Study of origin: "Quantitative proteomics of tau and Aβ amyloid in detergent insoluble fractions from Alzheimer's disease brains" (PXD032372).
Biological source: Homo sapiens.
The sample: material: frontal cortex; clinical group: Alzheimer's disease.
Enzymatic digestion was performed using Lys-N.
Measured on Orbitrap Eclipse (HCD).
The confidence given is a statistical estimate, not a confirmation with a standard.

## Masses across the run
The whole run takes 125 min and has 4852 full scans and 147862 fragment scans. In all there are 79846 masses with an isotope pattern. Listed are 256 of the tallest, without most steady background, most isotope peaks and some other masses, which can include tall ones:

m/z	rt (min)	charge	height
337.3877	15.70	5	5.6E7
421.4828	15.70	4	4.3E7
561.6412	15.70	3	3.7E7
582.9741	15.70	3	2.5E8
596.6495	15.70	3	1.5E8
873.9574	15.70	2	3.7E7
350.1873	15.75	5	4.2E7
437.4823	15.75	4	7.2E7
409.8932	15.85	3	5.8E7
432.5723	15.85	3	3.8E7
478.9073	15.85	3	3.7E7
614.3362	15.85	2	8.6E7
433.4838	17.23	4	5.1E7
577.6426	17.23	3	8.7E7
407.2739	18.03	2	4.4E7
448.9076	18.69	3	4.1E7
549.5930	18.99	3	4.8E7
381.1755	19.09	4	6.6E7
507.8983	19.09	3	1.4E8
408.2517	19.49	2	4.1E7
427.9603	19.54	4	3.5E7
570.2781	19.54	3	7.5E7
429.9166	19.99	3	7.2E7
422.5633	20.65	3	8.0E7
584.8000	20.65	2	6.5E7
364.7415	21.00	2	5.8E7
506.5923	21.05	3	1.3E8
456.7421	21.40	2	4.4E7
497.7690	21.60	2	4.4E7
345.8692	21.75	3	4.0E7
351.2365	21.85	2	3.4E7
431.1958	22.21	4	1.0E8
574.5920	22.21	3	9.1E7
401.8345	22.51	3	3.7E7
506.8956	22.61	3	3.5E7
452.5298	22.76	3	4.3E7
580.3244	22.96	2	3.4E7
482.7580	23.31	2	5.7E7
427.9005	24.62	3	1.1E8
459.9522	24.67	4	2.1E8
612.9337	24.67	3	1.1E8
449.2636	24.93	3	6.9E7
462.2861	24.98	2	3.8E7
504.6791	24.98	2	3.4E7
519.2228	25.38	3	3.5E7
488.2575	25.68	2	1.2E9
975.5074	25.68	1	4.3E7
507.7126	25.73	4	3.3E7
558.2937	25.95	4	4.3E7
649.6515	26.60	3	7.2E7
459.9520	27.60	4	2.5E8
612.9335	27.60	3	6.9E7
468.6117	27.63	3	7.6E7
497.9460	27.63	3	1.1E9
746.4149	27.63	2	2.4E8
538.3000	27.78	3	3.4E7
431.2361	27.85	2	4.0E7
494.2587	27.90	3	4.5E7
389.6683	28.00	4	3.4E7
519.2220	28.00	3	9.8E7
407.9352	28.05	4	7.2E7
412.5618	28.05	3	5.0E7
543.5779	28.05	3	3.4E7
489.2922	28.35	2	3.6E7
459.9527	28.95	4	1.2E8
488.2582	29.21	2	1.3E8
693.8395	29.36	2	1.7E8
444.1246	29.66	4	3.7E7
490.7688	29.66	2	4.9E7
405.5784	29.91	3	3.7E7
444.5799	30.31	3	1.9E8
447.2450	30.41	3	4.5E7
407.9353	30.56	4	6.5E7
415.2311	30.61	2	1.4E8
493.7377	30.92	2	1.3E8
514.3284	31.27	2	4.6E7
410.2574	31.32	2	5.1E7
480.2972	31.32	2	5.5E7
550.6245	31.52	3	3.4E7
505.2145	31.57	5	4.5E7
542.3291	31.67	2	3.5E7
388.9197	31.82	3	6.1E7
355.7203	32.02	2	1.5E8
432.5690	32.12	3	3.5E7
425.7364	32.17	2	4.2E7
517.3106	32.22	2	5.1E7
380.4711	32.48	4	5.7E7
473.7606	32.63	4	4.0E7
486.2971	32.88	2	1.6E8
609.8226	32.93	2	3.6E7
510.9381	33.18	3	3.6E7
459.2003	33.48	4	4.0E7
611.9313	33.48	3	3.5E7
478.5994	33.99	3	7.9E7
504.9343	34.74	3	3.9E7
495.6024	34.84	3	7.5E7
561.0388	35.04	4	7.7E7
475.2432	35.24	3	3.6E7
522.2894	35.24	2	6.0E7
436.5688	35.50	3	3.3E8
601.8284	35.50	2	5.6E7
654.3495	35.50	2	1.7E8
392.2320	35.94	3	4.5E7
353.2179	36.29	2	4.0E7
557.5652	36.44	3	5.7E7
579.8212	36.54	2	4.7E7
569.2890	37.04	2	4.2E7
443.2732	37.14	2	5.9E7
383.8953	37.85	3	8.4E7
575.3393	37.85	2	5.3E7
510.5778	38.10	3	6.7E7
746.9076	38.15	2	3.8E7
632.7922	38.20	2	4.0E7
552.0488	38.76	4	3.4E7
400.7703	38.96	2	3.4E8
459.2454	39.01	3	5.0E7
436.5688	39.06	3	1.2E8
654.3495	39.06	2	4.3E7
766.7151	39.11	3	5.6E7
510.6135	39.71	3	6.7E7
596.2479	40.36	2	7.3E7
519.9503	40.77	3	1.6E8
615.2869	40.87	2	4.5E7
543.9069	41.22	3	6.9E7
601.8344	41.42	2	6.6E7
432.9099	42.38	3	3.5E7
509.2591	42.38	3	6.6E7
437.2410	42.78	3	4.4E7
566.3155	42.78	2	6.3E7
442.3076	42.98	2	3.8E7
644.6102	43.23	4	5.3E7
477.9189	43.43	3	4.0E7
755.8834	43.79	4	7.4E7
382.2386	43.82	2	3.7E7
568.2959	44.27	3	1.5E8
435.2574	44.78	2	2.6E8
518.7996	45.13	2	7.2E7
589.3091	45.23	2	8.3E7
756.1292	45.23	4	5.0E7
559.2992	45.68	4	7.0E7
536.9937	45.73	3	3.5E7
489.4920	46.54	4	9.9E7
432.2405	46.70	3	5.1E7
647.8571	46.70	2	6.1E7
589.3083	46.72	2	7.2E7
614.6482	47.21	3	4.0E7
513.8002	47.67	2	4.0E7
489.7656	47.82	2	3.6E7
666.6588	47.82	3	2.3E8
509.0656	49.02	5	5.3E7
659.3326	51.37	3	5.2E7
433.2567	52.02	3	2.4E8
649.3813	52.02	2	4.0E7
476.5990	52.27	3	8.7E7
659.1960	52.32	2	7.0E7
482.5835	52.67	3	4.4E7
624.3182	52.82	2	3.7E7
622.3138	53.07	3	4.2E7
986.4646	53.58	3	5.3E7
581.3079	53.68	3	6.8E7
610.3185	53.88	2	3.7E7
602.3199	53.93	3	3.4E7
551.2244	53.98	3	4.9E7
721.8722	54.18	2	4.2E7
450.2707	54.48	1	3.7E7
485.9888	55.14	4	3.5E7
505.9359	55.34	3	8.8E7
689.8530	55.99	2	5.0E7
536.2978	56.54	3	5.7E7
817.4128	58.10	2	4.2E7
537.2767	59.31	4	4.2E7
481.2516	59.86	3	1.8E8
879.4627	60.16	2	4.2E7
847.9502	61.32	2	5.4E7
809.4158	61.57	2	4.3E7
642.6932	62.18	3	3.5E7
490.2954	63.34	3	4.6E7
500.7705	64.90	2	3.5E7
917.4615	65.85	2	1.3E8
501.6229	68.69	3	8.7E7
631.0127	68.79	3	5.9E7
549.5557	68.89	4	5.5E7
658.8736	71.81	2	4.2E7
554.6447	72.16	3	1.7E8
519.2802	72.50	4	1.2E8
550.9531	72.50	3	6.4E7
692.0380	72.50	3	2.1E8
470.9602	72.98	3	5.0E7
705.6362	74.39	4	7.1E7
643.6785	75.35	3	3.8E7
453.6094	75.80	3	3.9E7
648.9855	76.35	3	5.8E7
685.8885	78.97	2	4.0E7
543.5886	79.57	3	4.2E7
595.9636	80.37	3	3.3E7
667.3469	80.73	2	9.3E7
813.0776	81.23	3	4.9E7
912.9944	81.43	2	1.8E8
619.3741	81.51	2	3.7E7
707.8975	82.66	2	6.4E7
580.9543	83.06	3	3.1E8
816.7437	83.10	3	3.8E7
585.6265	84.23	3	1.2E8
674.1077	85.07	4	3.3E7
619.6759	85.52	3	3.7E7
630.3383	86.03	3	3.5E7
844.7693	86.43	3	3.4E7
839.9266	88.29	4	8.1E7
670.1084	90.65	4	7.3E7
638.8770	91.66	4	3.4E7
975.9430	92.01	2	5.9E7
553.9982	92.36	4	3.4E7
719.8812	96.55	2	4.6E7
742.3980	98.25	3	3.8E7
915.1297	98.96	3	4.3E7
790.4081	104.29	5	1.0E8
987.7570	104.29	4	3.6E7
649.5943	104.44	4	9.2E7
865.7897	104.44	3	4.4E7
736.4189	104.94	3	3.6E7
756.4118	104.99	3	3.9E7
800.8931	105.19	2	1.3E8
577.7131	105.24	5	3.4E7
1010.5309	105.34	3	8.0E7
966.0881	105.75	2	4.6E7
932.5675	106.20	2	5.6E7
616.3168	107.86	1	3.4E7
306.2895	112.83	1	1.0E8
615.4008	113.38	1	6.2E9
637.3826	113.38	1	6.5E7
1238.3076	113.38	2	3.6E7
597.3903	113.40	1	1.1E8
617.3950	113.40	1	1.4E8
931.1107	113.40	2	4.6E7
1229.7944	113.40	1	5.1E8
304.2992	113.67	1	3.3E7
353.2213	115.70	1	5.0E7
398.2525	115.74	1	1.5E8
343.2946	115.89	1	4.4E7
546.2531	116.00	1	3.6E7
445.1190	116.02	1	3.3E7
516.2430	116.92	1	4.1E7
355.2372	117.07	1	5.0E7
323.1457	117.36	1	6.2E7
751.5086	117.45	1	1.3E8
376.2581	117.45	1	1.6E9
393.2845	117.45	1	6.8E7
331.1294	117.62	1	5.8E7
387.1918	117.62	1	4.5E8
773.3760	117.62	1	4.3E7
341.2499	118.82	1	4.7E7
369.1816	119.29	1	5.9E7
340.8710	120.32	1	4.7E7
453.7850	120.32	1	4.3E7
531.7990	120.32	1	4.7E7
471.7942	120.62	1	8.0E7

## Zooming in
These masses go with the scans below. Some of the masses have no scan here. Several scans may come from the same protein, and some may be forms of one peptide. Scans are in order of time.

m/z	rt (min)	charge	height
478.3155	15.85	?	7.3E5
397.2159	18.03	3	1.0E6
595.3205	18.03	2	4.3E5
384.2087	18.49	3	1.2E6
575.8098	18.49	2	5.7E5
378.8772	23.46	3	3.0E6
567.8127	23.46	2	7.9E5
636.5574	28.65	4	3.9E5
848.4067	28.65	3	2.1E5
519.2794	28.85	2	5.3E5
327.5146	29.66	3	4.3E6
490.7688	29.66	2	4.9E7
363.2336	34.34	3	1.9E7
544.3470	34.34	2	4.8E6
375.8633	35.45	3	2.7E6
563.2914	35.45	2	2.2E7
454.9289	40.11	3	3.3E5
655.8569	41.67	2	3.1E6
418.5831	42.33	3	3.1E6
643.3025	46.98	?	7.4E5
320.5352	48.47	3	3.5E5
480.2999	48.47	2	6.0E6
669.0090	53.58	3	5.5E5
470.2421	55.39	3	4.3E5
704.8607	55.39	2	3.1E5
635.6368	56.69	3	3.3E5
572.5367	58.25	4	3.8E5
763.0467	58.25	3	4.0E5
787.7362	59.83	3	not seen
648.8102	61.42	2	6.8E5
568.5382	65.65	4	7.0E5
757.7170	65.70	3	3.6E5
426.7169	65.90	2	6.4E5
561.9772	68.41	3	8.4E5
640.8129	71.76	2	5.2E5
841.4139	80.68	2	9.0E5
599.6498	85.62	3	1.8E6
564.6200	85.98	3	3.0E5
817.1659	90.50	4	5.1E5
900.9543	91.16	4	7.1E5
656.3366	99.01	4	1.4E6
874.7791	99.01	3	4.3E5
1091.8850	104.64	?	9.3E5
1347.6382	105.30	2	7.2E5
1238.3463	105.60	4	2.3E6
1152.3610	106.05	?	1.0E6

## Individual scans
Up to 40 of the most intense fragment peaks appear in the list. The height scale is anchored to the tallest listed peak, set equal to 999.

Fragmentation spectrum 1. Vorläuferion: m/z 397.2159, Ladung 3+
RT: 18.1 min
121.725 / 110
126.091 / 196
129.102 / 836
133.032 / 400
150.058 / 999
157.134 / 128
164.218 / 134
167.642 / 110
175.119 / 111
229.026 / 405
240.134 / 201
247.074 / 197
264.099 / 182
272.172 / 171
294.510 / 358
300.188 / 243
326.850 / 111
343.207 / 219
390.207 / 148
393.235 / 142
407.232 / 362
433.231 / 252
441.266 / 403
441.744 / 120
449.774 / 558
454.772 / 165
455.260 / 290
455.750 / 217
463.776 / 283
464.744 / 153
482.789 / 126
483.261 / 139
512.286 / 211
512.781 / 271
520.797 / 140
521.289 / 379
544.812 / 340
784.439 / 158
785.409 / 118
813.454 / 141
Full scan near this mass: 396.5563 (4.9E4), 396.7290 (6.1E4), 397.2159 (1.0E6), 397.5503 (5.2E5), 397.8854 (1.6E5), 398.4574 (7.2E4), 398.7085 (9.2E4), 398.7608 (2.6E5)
Peaks accounted for: y1 150.058, y2 264.099, b8 813.454, b8++ 407.232, b9++ 463.776, b10++ 520.797, y2-NH3 247.074, b2-H2O 240.134, b5-NH3 483.261, b9-H2O++ 454.772, b9-NH3++ 455.260, b10-NH3++ 512.286
Peptide candidates:
1. KEKGGKNAINM, 90%
Source protein: Synaptotagmin-1 (SYT1, P21579)

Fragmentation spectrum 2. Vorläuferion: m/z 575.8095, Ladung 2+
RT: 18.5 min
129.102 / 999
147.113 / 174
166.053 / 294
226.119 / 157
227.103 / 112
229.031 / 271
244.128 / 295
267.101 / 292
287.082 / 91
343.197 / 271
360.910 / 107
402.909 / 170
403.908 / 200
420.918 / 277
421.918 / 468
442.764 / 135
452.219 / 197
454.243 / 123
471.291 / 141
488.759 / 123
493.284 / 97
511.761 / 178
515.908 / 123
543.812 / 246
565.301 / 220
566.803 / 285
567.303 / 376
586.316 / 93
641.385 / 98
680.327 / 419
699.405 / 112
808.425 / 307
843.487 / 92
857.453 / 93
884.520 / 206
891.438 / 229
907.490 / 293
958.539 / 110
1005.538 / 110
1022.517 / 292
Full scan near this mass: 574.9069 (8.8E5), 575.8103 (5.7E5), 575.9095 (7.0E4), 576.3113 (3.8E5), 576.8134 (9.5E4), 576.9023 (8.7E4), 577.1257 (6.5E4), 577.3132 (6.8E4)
Peaks accounted for: y1 166.053, y2 267.101, y4 452.219, y5 565.301, y6 680.327, y7 808.425, y8 907.490, y8++ 454.243, y9 1022.517, y9++ 511.761, b2 244.128, b3 343.197, b4 471.291, b5 586.316, b6 699.405, b8 884.520, b8++ 442.764, b9++ 493.284, y8-CH4SO 843.487, b2-H2O 226.119, b2-NH3 227.103, p-CH4SO++ 543.812, p-H2O++ 566.803, p-NH3++ 567.303
Peptide candidates:
1. KDVKDLGKTM(+15.99), 99%
Source protein: Synaptotagmin-1 (SYT1, P21579)

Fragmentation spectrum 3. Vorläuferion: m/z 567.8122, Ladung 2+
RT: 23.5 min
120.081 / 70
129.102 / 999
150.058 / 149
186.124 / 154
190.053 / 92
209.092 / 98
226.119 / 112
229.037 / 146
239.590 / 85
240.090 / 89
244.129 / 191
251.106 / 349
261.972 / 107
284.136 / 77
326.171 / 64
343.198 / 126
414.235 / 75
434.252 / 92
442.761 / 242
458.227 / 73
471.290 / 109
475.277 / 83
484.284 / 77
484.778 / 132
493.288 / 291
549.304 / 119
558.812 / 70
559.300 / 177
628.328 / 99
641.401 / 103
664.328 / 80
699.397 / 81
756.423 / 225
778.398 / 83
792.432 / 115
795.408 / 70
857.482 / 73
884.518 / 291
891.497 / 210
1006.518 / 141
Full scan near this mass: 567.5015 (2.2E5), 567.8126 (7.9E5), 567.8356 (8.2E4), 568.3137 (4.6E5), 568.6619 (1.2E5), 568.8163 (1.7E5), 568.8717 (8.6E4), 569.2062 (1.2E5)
Against scan 2, the neutral mass is about 15.99 Da lighter. Shared peaks include that scan's b2, b3, b4, b6, b8, b8++ and b9++. Moved by the same mass: that scan's y1 to 150.058, y2 to 251.106, y5 to 549.304, y6 to 664.328, y7 to 792.432.
Peaks accounted for: y1 150.058, y2 251.106, y5 549.304, y6 664.328, y7 792.432, y8 891.497, y9 1006.518, b2 244.129, b3 343.198, b4 471.290, b6 699.397, b7 756.423, b8 884.518, b8++ 442.761, b9++ 493.288, b2-H2O 226.119, b3-NH3 326.171, b8-NH3++ 434.252, b9-H2O++ 484.284, b9-NH3++ 484.778, p-H2O++ 558.812, p-NH3++ 559.300, int(GK) 186.124, int(KDLG) 414.235
Peptide candidates:
1. KDVKDLGKTM, 99%
Source protein: Synaptotagmin-1 (SYT1, P21579)

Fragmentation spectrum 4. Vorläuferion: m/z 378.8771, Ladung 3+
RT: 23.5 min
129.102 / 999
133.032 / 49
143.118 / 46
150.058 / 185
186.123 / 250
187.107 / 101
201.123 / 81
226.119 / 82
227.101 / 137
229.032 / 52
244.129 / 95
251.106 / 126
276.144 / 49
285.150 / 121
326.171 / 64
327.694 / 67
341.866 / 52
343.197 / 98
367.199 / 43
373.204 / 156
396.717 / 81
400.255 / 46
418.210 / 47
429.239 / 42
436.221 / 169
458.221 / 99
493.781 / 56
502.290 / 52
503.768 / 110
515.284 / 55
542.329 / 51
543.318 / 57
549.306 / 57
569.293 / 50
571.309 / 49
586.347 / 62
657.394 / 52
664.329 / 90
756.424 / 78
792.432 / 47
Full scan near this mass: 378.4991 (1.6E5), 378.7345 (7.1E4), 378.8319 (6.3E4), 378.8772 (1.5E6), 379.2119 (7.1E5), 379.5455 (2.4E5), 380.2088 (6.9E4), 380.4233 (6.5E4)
Same neutral mass as scan 3, at another charge and at about the same time. Shared peaks include scan 3's b2, b3, b7, y1, y2, y5, y6 and y7.
Peaks accounted for: y1 150.058, y2 251.106, y4 436.221, y5 549.306, y6 664.329, y7 792.432, y7++ 396.717, y9++ 503.768, b2 244.129, b3 343.197, b7 756.424, y4-H2O 418.210, b2-H2O 226.119, b2-NH3 227.101, b3-NH3 326.171, b5-NH3 569.293, b5-NH3++ 285.150, p-NH3+++ 373.204, int(GK) 186.123, int(LGKT) 400.255, int(DVKD) 458.221
Peptide candidates:
1. KDVKDLGKTM, 99%
Source protein: Synaptotagmin-1 (SYT1, P21579)

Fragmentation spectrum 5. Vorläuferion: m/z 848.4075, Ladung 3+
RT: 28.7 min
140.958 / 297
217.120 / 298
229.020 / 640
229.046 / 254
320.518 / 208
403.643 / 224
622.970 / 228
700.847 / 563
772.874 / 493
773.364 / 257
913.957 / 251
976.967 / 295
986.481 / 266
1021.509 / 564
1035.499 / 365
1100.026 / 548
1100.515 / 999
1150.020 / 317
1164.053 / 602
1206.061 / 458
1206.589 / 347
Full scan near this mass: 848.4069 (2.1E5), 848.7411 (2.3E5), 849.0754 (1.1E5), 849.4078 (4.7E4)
Peaks accounted for: y2 217.120, b12++ 700.847, b14++ 772.874, b20++ 1035.499, b21++ 1100.026, b22++ 1164.053, b19-H2O++ 976.967, b23-NH3++ 1206.061
Peptide candidates:
1. KRANRTEENVSDGSPNAGSVEQTP, 90%
Source protein: Cyclin-dependent kinase inhibitor 1B (CDKN1B, P46527)

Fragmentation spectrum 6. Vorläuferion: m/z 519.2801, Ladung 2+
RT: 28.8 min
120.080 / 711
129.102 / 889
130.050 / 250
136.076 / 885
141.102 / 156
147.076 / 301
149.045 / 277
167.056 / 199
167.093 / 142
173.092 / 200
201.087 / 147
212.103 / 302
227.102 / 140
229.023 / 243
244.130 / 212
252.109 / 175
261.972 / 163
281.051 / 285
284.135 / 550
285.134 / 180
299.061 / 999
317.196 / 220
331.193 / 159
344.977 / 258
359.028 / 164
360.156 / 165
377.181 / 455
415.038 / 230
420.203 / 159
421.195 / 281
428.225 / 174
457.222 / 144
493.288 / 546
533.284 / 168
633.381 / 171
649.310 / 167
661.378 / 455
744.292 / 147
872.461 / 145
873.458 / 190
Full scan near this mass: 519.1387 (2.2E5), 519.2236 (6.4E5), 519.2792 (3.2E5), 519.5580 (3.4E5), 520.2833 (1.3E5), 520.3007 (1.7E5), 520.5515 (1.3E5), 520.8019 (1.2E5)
Peaks accounted for: y3 377.181, b4 493.288, b6 661.378, b6++ 331.193, y3-NH3 360.156, b8-NH3++ 428.225, a6 633.381, imm(F) 120.080
Peptide candidates:
1. KIGH(+57.02)PAPNF, 40%
2. none of these, 60%
Source protein: Peroxiredoxin-1 (PRDX1, Q06830), if the peptide is right

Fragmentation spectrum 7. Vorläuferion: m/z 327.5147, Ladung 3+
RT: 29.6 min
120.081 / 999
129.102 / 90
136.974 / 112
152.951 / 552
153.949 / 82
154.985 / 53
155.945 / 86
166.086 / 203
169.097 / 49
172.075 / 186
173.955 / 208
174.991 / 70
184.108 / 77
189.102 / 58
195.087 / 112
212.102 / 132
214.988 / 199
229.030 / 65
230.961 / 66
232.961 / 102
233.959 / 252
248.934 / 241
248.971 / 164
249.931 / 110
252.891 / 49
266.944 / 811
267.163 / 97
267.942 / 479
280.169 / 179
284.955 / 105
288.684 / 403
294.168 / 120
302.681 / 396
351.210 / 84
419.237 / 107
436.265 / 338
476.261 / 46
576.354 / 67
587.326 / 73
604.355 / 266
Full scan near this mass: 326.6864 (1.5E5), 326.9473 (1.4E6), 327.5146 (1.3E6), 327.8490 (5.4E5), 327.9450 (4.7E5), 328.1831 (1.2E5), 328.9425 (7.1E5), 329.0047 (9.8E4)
Peaks accounted for: y1 166.086, b4 436.265, b5++ 267.163, b6 604.355, b6++ 302.681, b7++ 351.210, b4-NH3 419.237, b6-NH3 587.326, b6-NH3++ 294.168, imm(F) 120.081
Peptide candidates:
1. KIGHPAPNF, 99%
Source protein: Peroxiredoxin-1 (PRDX1, Q06830)

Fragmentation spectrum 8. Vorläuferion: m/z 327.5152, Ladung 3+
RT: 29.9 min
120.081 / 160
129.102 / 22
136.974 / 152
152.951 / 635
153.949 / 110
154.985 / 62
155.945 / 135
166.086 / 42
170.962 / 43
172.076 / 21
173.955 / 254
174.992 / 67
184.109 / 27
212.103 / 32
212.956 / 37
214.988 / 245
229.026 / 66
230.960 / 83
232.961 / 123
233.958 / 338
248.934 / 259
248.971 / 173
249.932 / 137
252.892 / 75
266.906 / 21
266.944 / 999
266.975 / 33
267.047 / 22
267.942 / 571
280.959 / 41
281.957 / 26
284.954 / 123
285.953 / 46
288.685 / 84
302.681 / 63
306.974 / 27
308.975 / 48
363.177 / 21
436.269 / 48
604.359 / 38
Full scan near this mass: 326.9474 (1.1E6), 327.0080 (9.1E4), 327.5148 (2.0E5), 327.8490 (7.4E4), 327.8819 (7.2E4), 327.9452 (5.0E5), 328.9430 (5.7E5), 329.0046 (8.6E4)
The same precursor as scan 7 and at about the same time. The peaks in common include scan 7's b4, b6, b6++ and y1.
Peaks accounted for: y1 166.086, b4 436.269, b6 604.359, b6++ 302.681, imm(F) 120.081
Peptide candidates:
1. KIGHPAPNF, 90%
Source protein: Peroxiredoxin-1 (PRDX1, Q06830)

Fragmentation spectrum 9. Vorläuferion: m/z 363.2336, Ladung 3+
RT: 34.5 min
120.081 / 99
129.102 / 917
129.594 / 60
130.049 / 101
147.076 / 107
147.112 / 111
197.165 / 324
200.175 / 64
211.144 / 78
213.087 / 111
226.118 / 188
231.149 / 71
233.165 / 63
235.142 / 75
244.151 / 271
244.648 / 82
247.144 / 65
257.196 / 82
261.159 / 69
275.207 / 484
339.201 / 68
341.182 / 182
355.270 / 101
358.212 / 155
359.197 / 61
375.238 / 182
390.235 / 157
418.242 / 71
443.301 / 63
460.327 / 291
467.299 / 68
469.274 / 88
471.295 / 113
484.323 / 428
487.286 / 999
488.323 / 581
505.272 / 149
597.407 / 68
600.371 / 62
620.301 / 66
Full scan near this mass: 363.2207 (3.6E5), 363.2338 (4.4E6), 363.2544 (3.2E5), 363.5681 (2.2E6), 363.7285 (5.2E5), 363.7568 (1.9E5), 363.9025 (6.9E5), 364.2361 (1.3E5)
Peaks accounted for: y1 147.112, y2 275.207, y3 390.235, y4 487.286, y4++ 244.151, y5 600.371, b3 375.238, b4 488.323, b8++ 471.295, y1-H2O 129.102, y2-H2O 257.196, y2-NH3++ 129.594, y4-H2O 469.274, y4-H2O++ 235.142, b2-NH3 211.144, b3-NH3 358.212, a2 200.175, a4 460.327, int(PD) 213.087, int(FL-CO) 233.165, int(VF) 247.144, int(FL) 261.159, int(PDK) 341.182, imm(F) 120.081
Peptide candidates:
1. KVFLLPDKK, 99%
Source protein: Synaptotagmin-1 (SYT1, P21579) (or a close relative)

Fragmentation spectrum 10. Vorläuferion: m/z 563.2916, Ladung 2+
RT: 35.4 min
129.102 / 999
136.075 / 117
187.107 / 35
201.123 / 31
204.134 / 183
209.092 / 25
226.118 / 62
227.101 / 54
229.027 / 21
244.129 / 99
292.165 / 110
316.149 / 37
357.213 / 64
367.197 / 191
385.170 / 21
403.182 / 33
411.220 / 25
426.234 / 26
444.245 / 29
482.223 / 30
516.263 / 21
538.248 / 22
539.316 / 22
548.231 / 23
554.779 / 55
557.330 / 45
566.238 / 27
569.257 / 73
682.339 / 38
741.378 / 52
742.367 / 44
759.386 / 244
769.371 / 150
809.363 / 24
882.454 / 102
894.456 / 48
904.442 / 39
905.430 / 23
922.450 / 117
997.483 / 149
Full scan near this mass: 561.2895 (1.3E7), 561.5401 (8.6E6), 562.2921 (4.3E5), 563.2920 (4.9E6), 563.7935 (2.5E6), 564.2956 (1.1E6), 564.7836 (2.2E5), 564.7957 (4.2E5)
Peaks accounted for: y2 204.134, y3 367.197, y4 482.223, y5 569.257, y6 682.339, y7 769.371, y8 882.454, y9 997.483, b2 244.129, b3 357.213, b4 444.245, b5 557.330, b7 759.386, b8 922.450, y2-NH3 187.107, b2-H2O 226.118, b2-NH3 227.101, b4-H2O 426.234, b5-H2O 539.316, b7-H2O 741.378, b7-NH3 742.367, b8-H2O 904.442, b8-NH3 905.430, a8 894.456, p-NH3++ 554.779, int(IS) 201.123, int(YK) 292.165, int(DIS) 316.149, int(SLSD) 403.182, imm(Y) 136.075
Peptide candidates:
1. KDISLSDYKG, 99%
Source protein: Peroxiredoxin-1 (PRDX1, Q06830)

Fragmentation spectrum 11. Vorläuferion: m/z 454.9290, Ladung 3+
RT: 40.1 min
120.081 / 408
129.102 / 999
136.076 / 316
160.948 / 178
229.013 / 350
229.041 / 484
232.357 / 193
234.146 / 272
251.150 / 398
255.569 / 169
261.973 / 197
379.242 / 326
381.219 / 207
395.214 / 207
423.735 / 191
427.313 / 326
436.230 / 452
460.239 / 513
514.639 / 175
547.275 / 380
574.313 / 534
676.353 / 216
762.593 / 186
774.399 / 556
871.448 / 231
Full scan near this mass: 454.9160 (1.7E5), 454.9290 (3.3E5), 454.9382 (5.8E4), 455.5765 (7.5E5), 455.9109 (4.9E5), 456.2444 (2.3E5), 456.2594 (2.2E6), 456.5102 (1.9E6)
Peaks accounted for: y2 234.146, y4 460.239, y5 547.275, y8 774.399, y9 871.448, y9++ 436.230, b3 379.242, y1-H2O 129.102
Peptide candidates:
1. KIHIPGGLSPESK, 99%
Source protein: Selenocysteine-specific elongation factor (EEFSEC, P57772)

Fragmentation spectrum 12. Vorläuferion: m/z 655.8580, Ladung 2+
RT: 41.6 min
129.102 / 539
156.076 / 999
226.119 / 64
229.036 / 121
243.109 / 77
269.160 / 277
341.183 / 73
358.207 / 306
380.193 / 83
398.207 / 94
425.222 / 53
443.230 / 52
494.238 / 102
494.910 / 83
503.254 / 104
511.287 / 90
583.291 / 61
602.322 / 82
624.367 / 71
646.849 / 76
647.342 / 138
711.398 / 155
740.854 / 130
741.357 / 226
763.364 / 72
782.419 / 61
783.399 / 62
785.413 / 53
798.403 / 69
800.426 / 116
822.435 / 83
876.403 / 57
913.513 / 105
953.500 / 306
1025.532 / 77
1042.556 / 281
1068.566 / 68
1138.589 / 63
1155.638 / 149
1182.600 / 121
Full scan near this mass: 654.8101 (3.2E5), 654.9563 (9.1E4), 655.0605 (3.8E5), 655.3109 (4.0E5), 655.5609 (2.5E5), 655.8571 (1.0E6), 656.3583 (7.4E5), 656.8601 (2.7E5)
Peaks accounted for: y1 156.076, y2 269.160, y3 398.207, y4 511.287, y10 1068.566, b9 800.426, b10 913.513, b11 1042.556, b12 1155.638, y3-H2O 380.193, b3-NH3 226.119, b9-H2O 782.419, b9-NH3 783.399, b11-NH3 1025.532, p-H2O++ 646.849, p-NH3++ 647.342
Peptide candidates:
1. GKGLSVGSNLELH, 90%

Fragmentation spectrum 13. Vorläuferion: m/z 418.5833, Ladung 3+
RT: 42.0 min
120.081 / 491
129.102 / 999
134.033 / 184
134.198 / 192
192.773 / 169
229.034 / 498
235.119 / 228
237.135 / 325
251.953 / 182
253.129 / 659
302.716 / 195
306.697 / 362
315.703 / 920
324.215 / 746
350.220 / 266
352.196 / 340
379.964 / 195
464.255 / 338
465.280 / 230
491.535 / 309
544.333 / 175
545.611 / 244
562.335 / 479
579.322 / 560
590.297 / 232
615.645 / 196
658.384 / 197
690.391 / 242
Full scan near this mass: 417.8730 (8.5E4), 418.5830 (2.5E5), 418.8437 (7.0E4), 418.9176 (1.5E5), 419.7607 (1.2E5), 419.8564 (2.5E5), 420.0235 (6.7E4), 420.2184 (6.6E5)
Peaks accounted for: y2 253.129, y3 352.196, y4 465.280, y5 579.322, b2++ 129.102, b5 562.335, y2-H2O 235.119, b6-NH3 658.384, int(VH) 237.135, int(IVH) 350.220, imm(F) 120.081
Peptide candidates:
1. KKFGTINIVHP, 99%
Source protein: Phosphoserine aminotransferase (PSAT1, Q9Y617)

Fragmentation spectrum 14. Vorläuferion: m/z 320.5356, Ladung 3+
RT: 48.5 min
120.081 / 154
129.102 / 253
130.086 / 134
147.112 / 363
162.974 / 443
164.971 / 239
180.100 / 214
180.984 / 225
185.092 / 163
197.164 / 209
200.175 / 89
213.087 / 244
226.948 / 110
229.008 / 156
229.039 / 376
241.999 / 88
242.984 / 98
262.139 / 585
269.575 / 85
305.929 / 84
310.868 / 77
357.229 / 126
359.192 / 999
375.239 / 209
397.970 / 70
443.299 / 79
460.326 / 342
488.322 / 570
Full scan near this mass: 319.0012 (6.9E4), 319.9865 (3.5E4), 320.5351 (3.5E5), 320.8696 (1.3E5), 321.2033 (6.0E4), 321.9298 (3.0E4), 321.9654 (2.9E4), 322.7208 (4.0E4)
Against scan 9, this peptide measures about 128.09 Da lighter. Shared peaks include scan 9's b3, b4 and y1. Moved by the same mass, divided by the ion's charge: scan 9's y3 to 262.139 (y2 here), y4 to 359.192 (y3 here), y4++ to 180.100 (y3++ here).
Peaks accounted for: y1 147.112, y2 262.139, y3 359.192, y3++ 180.100, b3 375.239, b4 488.322, y1-H2O 129.102, y1-NH3 130.086, b3-H2O 357.229, a2 200.175, a4 460.326, int(PD-CO) 185.092, int(PD) 213.087, imm(F) 120.081
Peptide candidates:
1. KVFLLPDK, 99%
Source protein: Synaptotagmin-1 (SYT1, P21579) (or a close relative)

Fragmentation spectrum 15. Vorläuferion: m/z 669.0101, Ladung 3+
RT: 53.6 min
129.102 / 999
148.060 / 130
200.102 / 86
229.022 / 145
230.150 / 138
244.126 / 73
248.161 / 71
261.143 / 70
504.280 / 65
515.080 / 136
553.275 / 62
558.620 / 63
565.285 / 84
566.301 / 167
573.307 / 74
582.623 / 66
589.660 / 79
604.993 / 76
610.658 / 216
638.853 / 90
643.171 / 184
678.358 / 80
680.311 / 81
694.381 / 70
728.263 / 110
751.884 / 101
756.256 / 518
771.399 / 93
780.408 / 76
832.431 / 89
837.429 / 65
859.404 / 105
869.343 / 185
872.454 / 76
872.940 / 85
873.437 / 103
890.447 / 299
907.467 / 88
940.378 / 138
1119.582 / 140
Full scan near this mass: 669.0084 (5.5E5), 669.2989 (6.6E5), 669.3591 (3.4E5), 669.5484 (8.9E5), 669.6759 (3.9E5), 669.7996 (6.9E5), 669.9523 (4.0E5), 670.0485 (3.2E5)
Peaks accounted for: y1 148.060, y2 261.143, y14++ 751.884, b15++ 837.429, b16++ 872.940, b14-NH3++ 771.399, b16++ isotope 873.437
Peptide candidates:
1. KM(+15.99)NIPFRIGNAKGDDALE, 60%
2. none of these, 40%
Source protein: Phosphoserine aminotransferase (PSAT1, Q9Y617), if the peptide is right

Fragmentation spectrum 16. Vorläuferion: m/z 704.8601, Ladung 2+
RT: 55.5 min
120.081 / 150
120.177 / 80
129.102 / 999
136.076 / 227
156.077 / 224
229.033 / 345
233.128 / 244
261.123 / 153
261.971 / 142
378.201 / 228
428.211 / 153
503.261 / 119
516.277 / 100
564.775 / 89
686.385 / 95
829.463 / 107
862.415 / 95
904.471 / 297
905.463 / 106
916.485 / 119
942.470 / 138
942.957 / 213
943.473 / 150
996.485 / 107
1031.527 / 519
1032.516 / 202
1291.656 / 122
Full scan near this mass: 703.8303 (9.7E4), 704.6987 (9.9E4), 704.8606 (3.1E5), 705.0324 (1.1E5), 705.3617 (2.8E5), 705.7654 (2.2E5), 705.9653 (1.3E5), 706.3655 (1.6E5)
Peaks accounted for: y3 378.201, b4 503.261, b8 829.463, b9 916.485, b10 1031.527, b12 1291.656, imm(Y) 136.076
Peptide candidates:
1. KKMDVGGLSDPYV, 90%
Source protein: Synaptotagmin-1 (SYT1, P21579) (or a close relative)

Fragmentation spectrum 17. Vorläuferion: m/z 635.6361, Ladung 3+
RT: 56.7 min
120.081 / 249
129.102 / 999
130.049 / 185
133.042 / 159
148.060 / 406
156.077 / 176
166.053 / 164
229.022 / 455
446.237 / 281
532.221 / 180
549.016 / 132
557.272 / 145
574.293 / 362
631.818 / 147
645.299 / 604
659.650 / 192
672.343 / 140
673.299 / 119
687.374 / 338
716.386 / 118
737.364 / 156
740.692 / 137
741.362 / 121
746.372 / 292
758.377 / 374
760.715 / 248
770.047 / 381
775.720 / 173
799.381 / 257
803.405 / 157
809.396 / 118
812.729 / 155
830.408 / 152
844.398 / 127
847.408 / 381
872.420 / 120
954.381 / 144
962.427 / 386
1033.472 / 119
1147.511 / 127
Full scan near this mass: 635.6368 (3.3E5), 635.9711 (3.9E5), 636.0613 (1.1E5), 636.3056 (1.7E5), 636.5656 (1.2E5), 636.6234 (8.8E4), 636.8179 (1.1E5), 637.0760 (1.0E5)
Peaks accounted for: y1 148.060, y4 446.237, y5 574.293, y6 687.374, y7 847.408, y8 962.427, y9 1033.472, y10 1147.511, b4 532.221, b5 645.299, b6 758.377, b7 872.420, y1-H2O 130.049, y5-NH3 557.272, b6-NH3 741.362, b13-H2O++ 799.381, imm(C(cam)) 133.042
Peptide candidates:
1. KC(+57.02)QDLLNADC(+57.02)LQRAAE, 99%
Source protein: Protein unc-13 homolog B (UNC13B, O14795) (or a close relative)

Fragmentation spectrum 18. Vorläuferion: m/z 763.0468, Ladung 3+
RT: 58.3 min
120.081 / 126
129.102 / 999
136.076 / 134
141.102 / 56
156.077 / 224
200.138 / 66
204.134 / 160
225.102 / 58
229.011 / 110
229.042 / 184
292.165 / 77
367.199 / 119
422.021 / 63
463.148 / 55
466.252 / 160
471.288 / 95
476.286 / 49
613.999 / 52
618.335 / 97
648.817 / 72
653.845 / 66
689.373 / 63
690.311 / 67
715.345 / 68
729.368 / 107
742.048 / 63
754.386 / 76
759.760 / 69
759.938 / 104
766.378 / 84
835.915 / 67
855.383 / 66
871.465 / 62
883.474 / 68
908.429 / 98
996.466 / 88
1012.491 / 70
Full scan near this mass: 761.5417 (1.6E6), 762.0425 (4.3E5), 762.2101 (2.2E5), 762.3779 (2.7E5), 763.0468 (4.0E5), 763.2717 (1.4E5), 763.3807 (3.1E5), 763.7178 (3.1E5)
Peaks accounted for: y2 204.134, y3 367.199, y13++ 729.368, b2 200.138, b5 471.288, b6 618.335, imm(F) 120.081, imm(Y) 136.076
Peptide candidates:
1. KATAVM(+15.99)PDGQFKDISLSDYKG, 90%
Source protein: Peroxiredoxin-1 (PRDX1, Q06830)

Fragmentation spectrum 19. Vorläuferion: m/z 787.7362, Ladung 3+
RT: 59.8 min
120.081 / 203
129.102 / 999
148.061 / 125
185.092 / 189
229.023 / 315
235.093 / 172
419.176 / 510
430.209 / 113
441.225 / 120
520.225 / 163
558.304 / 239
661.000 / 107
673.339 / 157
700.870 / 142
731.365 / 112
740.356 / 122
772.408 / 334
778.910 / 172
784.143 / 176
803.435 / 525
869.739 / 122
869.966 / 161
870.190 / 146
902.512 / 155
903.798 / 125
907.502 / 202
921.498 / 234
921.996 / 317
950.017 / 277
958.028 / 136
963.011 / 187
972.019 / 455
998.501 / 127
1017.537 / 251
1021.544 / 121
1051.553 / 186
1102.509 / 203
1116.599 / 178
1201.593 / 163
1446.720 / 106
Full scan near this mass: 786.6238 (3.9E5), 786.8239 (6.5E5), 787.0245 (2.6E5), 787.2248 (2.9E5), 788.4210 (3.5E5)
Peaks accounted for: y1 148.061, y2 235.093, y4 419.176, y5 520.225, b20++ 921.498, b21++ 972.019, b21-H2O++ 963.011, b20++ isotope 921.996
Peptide candidates:
1. KLLGSGYGGLTGGSSRGPPVTPSSE, 60%
2. none of these, 40%
Source protein: CLIP-associating protein 1 (CLASP1, Q7Z460), if the peptide is right

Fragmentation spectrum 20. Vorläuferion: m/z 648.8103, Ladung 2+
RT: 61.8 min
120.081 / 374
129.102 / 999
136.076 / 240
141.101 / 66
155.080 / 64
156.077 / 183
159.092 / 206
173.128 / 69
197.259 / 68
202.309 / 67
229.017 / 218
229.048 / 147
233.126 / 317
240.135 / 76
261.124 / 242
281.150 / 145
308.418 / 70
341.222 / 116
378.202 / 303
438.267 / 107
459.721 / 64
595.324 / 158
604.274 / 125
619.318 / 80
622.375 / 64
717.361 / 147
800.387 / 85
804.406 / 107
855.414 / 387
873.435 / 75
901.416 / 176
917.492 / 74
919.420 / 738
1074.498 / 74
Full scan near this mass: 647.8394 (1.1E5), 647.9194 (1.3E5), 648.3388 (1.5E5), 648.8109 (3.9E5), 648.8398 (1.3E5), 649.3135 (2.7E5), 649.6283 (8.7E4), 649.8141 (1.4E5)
Relative to scan 16, this peptide measures about 112.10 Da lighter. Shared peaks include that scan's y3. Shifted by that mass: that scan's b8 to 717.361 (b7 here), b10 to 919.420 (b9 here).
Peaks accounted for: y2 281.150, y3 378.202, b6 604.274, b7 717.361, b9 919.420, b9-H2O 901.416, imm(Y) 136.076
Peptide candidates:
1. KM(+15.99)DVGGLSDPYV, 90%
Source protein: Synaptotagmin-1 (SYT1, P21579) (or a close relative)

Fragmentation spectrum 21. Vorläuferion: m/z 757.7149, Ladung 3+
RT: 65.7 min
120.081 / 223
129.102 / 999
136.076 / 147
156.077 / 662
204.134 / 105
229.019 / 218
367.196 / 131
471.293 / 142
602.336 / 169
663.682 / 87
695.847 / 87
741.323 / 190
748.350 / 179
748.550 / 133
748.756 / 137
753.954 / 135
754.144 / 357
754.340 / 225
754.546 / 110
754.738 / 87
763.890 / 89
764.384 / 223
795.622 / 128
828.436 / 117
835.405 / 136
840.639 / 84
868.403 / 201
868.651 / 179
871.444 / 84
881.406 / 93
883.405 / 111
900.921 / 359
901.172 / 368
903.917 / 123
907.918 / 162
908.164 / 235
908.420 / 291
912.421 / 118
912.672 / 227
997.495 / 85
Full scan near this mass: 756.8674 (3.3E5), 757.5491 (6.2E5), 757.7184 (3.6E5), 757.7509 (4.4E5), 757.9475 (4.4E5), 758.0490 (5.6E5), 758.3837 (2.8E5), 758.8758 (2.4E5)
Relative to scan 18, this peptide measures about 16.00 Da lighter. Recurring here: that scan's b5, y2 and y3. Moved by the same mass: scan 18's b6 to 602.336.
Peaks accounted for: y2 204.134, y3 367.196, y9 997.495, y15++ 835.405, y16++ 900.921, b5 471.293, b6 602.336, b9 871.444, imm(F) 120.081, imm(Y) 136.076
Peptide candidates:
1. KATAVMPDGQFKDISLSDYKG, 90%
Source protein: Peroxiredoxin-1 (PRDX1, Q06830)

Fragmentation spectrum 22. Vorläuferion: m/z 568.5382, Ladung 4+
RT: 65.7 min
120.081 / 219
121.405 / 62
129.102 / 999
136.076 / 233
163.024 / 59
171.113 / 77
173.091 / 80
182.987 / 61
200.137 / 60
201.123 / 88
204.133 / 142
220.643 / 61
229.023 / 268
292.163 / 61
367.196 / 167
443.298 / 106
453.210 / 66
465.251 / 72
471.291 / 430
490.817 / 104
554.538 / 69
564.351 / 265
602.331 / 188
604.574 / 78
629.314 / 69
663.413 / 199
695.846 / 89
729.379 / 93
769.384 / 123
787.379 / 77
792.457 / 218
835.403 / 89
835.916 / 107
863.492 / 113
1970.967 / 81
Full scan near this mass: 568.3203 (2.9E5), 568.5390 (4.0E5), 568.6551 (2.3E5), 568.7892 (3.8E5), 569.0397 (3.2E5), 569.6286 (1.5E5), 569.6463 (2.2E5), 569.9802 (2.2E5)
Same neutral mass as scan 21, in a different charge state and at about the same time. The peaks in common include scan 21's b5, b6, y2, y3 and y15++.
Peaks accounted for: y2 204.133, y3 367.196, y15++ 835.403, y18 1970.967, b2 200.137, b5 471.291, b6 602.331, b12-NH3++ 629.314, a5 443.298, imm(F) 120.081, imm(Y) 136.076
Peptide candidates:
1. KATAVMPDGQFKDISLSDYKG, 90%
Source protein: Peroxiredoxin-1 (PRDX1, Q06830)
Probably mixed in: KLQGPQTSAEVYRIL (3+, m/z 568.32): y4 564.351, y5 663.413, y6 792.457, y7 863.492

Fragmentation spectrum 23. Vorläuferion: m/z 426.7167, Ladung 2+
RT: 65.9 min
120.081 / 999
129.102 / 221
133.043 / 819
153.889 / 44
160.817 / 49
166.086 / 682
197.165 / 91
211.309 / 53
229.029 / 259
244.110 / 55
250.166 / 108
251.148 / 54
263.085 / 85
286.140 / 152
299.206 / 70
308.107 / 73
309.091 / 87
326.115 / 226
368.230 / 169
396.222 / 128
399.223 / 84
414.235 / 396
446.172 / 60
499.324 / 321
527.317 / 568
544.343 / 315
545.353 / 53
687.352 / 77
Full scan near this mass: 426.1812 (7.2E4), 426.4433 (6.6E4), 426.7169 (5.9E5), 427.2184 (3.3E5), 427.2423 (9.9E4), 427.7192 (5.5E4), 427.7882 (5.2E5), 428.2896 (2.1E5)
Peaks accounted for: y1 166.086, y2 326.115, b3 299.206, b4 414.235, b5 527.317, b6 687.352, y2-H2O 308.107, b4-H2O 396.222, a5 499.324, int(LGD) 286.140, int(LGDI) 399.223, int(GDIC(+57.02)) 446.172, imm(F) 120.081, imm(C(cam)) 133.043
Peptide candidates:
1. KLGDIC(+57.02)F, 85%
2. KGVELC(+57.02)F, 10%
Source protein: Synaptotagmin-1 (SYT1, P21579) (or a close relative)

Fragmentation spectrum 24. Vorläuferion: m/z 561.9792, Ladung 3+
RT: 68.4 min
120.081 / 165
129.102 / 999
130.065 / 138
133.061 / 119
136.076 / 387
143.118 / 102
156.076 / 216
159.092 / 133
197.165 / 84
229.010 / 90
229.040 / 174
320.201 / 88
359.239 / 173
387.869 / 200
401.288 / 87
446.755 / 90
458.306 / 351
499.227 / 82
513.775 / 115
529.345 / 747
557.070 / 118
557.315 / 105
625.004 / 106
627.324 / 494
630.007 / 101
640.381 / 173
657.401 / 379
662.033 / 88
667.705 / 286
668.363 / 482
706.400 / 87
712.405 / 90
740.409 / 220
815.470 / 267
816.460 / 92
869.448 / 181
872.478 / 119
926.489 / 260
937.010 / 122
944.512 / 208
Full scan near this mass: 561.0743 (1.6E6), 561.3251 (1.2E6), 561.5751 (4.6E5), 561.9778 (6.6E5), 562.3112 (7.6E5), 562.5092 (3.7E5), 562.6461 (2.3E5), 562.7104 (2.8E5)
Peaks accounted for: y3 359.239, y4 458.306, y5 529.345, y6 657.401, y8 815.470, y9 944.512, b5 627.324, b6 740.409, b7 869.448, y6-NH3 640.381, int(PTNW) 499.227, imm(W) 159.092
Peptide candidates:
1. KPTNWIEGTQAVLRA, 99%
Source protein: Nectin-1 (NECTIN1, Q15223)

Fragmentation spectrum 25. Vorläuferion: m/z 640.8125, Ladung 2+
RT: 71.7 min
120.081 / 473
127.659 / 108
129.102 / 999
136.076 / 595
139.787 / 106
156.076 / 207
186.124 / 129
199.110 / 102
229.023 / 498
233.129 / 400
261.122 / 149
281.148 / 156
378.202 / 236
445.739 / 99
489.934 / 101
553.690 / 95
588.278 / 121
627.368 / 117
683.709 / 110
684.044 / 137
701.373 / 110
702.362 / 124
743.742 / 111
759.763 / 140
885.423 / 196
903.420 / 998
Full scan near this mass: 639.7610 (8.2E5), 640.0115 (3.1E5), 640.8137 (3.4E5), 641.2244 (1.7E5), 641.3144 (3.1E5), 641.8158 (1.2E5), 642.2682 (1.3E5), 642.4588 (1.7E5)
Compared with scan 20, the neutral mass is about 16.00 Da lighter. Shared peaks include scan 20's y2 and y3. Moved by the same mass: that scan's b6 to 588.278, b9 to 903.420.
Peaks accounted for: y2 281.148, y3 378.202, b6 588.278, b9 903.420, imm(Y) 136.076
Peptide candidates:
1. KMDVGGLSDPYV, 90%
Source protein: Synaptotagmin-1 (SYT1, P21579) (or a close relative)

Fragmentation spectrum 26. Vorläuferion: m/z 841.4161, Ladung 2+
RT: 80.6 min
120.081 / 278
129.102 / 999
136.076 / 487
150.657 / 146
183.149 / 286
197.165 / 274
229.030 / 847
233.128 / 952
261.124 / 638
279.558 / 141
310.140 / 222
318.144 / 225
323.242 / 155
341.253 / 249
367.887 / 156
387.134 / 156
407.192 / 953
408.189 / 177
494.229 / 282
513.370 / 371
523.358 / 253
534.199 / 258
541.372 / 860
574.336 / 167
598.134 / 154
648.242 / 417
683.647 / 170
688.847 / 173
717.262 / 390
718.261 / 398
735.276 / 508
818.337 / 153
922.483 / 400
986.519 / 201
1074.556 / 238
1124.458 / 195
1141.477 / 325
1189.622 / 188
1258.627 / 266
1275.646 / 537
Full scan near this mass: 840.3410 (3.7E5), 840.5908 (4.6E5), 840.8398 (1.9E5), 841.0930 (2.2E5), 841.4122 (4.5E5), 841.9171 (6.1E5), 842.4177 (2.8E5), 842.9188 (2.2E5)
Peaks accounted for: y3 310.140, y4 407.192, y5 494.229, y10 1141.477, b3 341.253, b5 541.372, b9 1074.556, b11 1275.646, b3-H2O 323.242, b5-H2O 523.358, b11-NH3 1258.627, int(PYG) 318.144, int(PEC(+57.02)) 387.134, int(PEC(+57.02)F) 534.199, int(PEC(+57.02)FN) 648.242, int(PEC(+57.02)FNS) 735.276, imm(F) 120.081, imm(Y) 136.076
Peptide candidates:
1. KIVSLPEC(+57.02)FNSPYGA, 90%
Source protein: Omega-amidase NIT2 (NIT2, Q9NQR4)

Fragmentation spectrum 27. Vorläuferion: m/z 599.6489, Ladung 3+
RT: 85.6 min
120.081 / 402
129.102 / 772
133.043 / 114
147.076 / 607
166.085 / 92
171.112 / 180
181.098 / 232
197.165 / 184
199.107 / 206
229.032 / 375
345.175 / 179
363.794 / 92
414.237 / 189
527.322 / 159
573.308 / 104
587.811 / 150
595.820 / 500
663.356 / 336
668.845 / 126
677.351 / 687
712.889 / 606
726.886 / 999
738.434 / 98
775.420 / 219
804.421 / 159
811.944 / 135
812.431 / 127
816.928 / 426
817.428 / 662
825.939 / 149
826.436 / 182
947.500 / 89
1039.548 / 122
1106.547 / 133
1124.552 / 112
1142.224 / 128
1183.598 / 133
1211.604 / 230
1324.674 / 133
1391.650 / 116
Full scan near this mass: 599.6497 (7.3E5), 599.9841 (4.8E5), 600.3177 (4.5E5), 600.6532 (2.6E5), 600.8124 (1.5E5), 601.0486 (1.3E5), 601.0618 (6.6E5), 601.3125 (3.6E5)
Peaks accounted for: y2 147.076, y4 345.175, b4 414.237, b5 527.322, b10++ 595.820, b11++ 677.351, b12++ 726.886, b13++ 775.420, b14++ 825.939, b4-NH3++ 199.107, b11-NH3++ 668.845, b14-H2O++ 816.928, b14-NH3++ 817.428, int(LG) 171.112, imm(F) 120.081, imm(C(cam)) 133.043, b14++ isotope 826.436
Peptide candidates:
1. KLGDIC(+57.02)FSLRYVPTAG, 90%
Source protein: Synaptotagmin-1 (SYT1, P21579) (or a close relative)

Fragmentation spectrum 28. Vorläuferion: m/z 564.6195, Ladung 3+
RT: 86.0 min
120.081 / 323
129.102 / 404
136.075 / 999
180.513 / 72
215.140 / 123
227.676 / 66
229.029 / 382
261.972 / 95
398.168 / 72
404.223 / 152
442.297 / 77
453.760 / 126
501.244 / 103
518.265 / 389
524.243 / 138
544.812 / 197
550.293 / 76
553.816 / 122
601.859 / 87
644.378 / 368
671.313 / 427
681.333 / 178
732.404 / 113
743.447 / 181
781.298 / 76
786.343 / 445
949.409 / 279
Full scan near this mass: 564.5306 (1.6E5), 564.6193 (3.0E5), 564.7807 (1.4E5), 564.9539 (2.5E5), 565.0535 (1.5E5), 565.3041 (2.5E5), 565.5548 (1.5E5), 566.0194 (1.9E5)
Peaks accounted for: y4 524.243, y5 671.313, y6 786.343, y7 949.409, b4 442.297, b6 644.378, b7 743.447, b8++ 453.760, int(TL) 215.140, imm(F) 120.081, imm(Y) 136.075
Peptide candidates:
1. KTLVMAVYDFDRFS, 90%
Source protein: Synaptotagmin-1 (SYT1, P21579)

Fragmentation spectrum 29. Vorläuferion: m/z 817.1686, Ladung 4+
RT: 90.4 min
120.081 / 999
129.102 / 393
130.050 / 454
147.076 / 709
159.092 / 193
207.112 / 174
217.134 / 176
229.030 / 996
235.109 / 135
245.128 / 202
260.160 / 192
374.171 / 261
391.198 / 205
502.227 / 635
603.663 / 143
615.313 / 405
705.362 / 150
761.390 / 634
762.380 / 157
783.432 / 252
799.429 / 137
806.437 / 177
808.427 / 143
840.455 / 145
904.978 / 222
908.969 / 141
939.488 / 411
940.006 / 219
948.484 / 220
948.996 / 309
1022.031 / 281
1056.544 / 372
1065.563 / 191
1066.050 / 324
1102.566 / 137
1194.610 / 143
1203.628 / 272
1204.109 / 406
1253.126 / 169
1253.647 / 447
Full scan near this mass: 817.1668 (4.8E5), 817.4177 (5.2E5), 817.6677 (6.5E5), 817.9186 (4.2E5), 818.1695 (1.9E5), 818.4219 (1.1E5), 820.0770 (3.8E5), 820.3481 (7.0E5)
Peaks accounted for: y1 147.076, y2 260.160, y6 761.390, b13++ 783.432, b14++ 840.455, b15++ 904.978, b15+++ 603.663, b16++ 948.484, b17++ 1022.031, b18++ 1065.563, b21++ 1253.126, y1-NH3 130.050, b16-H2O++ 939.488, b18-H2O++ 1056.544, b20-H2O++ 1194.610, int(SF-CO) 207.112, int(PF-CO) 217.134, int(SF) 235.109, int(PF) 245.128, int(PFE) 374.171, int(PFEQ) 502.227, int(PFEQI) 615.313, imm(F) 120.081
Peptide candidates:
1. KTTIKKNTLNPYYNESFSFEVPFEQIQ, 90%
Source protein: Synaptotagmin-1 (SYT1, P21579)

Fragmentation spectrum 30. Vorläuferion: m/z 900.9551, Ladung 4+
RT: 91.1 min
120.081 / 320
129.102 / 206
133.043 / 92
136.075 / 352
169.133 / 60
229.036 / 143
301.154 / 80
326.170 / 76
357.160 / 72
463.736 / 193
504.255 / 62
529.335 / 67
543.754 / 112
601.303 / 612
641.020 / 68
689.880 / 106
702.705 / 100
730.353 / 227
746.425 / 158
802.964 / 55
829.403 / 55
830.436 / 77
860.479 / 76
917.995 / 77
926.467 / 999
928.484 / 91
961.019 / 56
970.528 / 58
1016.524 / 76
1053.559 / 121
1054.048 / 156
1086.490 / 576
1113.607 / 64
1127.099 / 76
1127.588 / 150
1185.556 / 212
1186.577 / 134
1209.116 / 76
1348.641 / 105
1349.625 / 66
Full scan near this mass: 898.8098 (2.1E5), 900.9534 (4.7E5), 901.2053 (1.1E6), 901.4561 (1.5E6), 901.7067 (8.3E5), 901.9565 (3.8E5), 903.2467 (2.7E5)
Peaks accounted for: y4 504.255, y5 601.303, y5++ 301.154, y6 730.353, y7 829.403, y8 926.467, y8++ 463.736, y9 1086.490, y9++ 543.754, y10 1185.556, y11 1348.641, b5 529.335, b12++ 689.880, b13++ 746.425, b14++ 802.964, b15++ 860.479, b17++ 961.019, b17+++ 641.020, b19++ 1053.559, b19+++ 702.705, b20++ 1127.099, y6-NH3++ 357.160, b18-NH3++ 1016.524, int(PVE) 326.170, imm(F) 120.081, imm(C(cam)) 133.043, imm(Y) 136.075
Peptide candidates:
1. KLSSIKSQTIYEIIDNSQGFYVC(+57.02)PVEPQNRS, 99%
Source protein: Phosphoserine aminotransferase (PSAT1, Q9Y617)

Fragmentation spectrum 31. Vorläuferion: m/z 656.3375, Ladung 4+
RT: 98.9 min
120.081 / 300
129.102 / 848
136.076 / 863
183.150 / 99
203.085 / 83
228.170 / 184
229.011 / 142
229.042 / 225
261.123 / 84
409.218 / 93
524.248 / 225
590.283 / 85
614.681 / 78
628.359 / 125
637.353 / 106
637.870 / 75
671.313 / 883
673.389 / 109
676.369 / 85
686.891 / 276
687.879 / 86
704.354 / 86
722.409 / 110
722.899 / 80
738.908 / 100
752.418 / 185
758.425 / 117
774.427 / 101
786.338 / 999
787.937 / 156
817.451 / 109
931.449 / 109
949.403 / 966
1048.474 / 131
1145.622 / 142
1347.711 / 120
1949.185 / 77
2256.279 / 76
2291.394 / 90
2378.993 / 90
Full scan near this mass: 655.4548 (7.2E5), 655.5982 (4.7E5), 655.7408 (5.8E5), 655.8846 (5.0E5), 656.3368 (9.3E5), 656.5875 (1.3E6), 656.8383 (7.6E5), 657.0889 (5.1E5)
Relative to scan 28, this peptide measures about 930.48 Da heavier. The peaks in common include that scan's y4, y5, y6 and y7.
Peaks accounted for: y3 409.218, y4 524.248, y5 671.313, y6 786.338, y7 949.403, y8 1048.474, b2 228.170, b6 704.354, b7 817.451, b12++ 637.353, b13++ 686.891, b14++ 752.418, b15++ 787.937, b12-H2O++ 628.359, a6 676.369, int(MA) 203.085, int(PY) 261.123, int(PYSEL) 590.283, imm(F) 120.081, imm(Y) 136.076
Peptide candidates:
1. KVPYSELGGKTLVMAVYDFDRFS, 99%
Source protein: Synaptotagmin-1 (SYT1, P21579)

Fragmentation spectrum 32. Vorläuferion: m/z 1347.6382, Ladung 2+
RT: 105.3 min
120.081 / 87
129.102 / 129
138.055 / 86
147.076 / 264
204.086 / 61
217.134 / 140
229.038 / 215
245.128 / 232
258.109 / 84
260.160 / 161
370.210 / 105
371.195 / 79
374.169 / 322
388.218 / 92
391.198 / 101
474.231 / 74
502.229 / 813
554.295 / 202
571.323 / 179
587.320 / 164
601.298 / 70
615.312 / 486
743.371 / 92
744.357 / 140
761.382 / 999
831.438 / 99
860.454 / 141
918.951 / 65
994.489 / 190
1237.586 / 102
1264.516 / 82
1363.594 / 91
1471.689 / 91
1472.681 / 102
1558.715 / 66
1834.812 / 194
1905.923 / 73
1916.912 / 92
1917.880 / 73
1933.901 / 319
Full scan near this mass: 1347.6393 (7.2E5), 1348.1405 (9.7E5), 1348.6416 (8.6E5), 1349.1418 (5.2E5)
Compared with scan 29, the neutral mass is about 571.38 Da lighter. Shared peaks include scan 29's y1, y2 and y6.
Peaks accounted for: y1 147.076, y2 260.160, y3 388.218, y6 761.382, y7 860.454, b5 571.323, b7 831.438, b8 994.489, b10 1237.586, b12 1471.689, b13 1558.715, b15 1834.812, b16 1933.901, y3-H2O 370.210, y3-NH3 371.195, y6-H2O 743.371, y6-NH3 744.357, b5-NH3 554.295, int(PF-CO) 217.134, int(PF) 245.128, int(EQ) 258.109, int(PFE) 374.169, int(PFEQ) 502.229, int(PFEQI) 615.312, imm(F) 120.081, b12 isotope 1472.681
Peptide candidates:
1. KNTLNPYYNESFSFEVPFEQIQ, 99%
Source protein: Synaptotagmin-1 (SYT1, P21579)

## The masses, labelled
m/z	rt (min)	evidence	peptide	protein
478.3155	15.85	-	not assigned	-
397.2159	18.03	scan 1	KEKGGKNAINM	SYT1
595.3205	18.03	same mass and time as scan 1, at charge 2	KEKGGKNAINM	SYT1
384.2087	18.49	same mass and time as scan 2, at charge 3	KDVKDLGKTM(+15.99)	SYT1
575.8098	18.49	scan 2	KDVKDLGKTM(+15.99)	SYT1
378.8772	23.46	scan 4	KDVKDLGKTM	SYT1
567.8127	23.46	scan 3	KDVKDLGKTM	SYT1
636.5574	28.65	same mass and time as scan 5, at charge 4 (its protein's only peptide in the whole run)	KRANRTEENVSDGSPNAGSVEQTP	CDKN1B (rests on one peptide)
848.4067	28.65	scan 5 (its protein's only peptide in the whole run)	KRANRTEENVSDGSPNAGSVEQTP	CDKN1B (rests on one peptide)
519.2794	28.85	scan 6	KIGH(+57.02)PAPNF (only a guess)	PRDX1, if the peptide is right
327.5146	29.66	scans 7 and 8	KIGHPAPNF	PRDX1
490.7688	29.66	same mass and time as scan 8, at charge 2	KIGHPAPNF	PRDX1
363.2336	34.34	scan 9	KVFLLPDKK	SYT1 (or a close relative)
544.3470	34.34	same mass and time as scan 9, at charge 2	KVFLLPDKK	SYT1 (or a close relative)
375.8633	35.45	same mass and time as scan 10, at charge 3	KDISLSDYKG	PRDX1
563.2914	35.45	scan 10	KDISLSDYKG	PRDX1
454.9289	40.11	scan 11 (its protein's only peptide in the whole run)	KIHIPGGLSPESK	EEFSEC (rests on one peptide)
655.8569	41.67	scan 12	GKGLSVGSNLELH	-
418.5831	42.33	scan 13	KKFGTINIVHP	PSAT1
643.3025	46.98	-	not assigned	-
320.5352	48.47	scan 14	KVFLLPDK	SYT1 (or a close relative)
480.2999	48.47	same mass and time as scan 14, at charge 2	KVFLLPDK	SYT1 (or a close relative)
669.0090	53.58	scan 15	KM(+15.99)NIPFRIGNAKGDDALE (uncertain)	PSAT1, if the peptide is right
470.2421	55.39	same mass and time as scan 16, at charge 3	KKMDVGGLSDPYV	SYT1 (or a close relative)
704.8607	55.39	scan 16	KKMDVGGLSDPYV	SYT1 (or a close relative)
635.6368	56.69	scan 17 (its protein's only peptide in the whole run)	KC(+57.02)QDLLNADC(+57.02)LQRAAE	UNC13B (or a close relative) (rests on one peptide)
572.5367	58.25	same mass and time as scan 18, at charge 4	KATAVM(+15.99)PDGQFKDISLSDYKG	PRDX1
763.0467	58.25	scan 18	KATAVM(+15.99)PDGQFKDISLSDYKG	PRDX1
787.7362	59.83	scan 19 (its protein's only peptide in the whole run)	KLLGSGYGGLTGGSSRGPPVTPSSE (uncertain)	CLASP1, if the peptide is right (rests on one peptide)
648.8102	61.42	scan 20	KM(+15.99)DVGGLSDPYV	SYT1 (or a close relative)
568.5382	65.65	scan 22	KATAVMPDGQFKDISLSDYKG	PRDX1
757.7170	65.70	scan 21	KATAVMPDGQFKDISLSDYKG	PRDX1
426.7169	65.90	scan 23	KLGDIC(+57.02)F	SYT1 (or a close relative)
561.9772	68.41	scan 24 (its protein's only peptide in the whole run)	KPTNWIEGTQAVLRA	NECTIN1 (rests on one peptide)
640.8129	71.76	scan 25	KMDVGGLSDPYV	SYT1 (or a close relative)
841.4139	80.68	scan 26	KIVSLPEC(+57.02)FNSPYGA	NIT2
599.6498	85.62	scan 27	KLGDIC(+57.02)FSLRYVPTAG	SYT1 (or a close relative)
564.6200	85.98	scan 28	KTLVMAVYDFDRFS	SYT1
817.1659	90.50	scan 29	KTTIKKNTLNPYYNESFSFEVPFEQIQ	SYT1
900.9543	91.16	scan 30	KLSSIKSQTIYEIIDNSQGFYVC(+57.02)PVEPQNRS	PSAT1
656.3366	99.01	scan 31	KVPYSELGGKTLVMAVYDFDRFS	SYT1
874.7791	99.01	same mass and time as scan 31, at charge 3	KVPYSELGGKTLVMAVYDFDRFS	SYT1
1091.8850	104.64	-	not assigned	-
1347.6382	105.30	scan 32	KNTLNPYYNESFSFEVPFEQIQ	SYT1
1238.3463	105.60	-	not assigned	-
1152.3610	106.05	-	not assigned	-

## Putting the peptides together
- Scans 1, 2, 3, 4, 9, 14, 16, 20, 23, 25, 27, 28, 29, 31 and 32: 12 peptides of Synaptotagmin-1 (SYT1, P21579). These scans cover residues 94-114, 183-191, 214-236, 273-288, 301-313 and 328-354 of its 422 residues. 6 of the peptides could also come from a close relative.
- Scans 7, 8, 10, 18, 21 and 22: 3 peptides of Peroxiredoxin-1 (PRDX1, Q06830). These scans cover residues 7-36 of its 199 residues. Scan 6 may belong here too.
- Scans 13 and 30: 2 peptides of Phosphoserine aminotransferase (PSAT1, Q9Y617). These scans cover residues 116-126 and 269-299 of its 370 residues. Scan 15 may belong here too.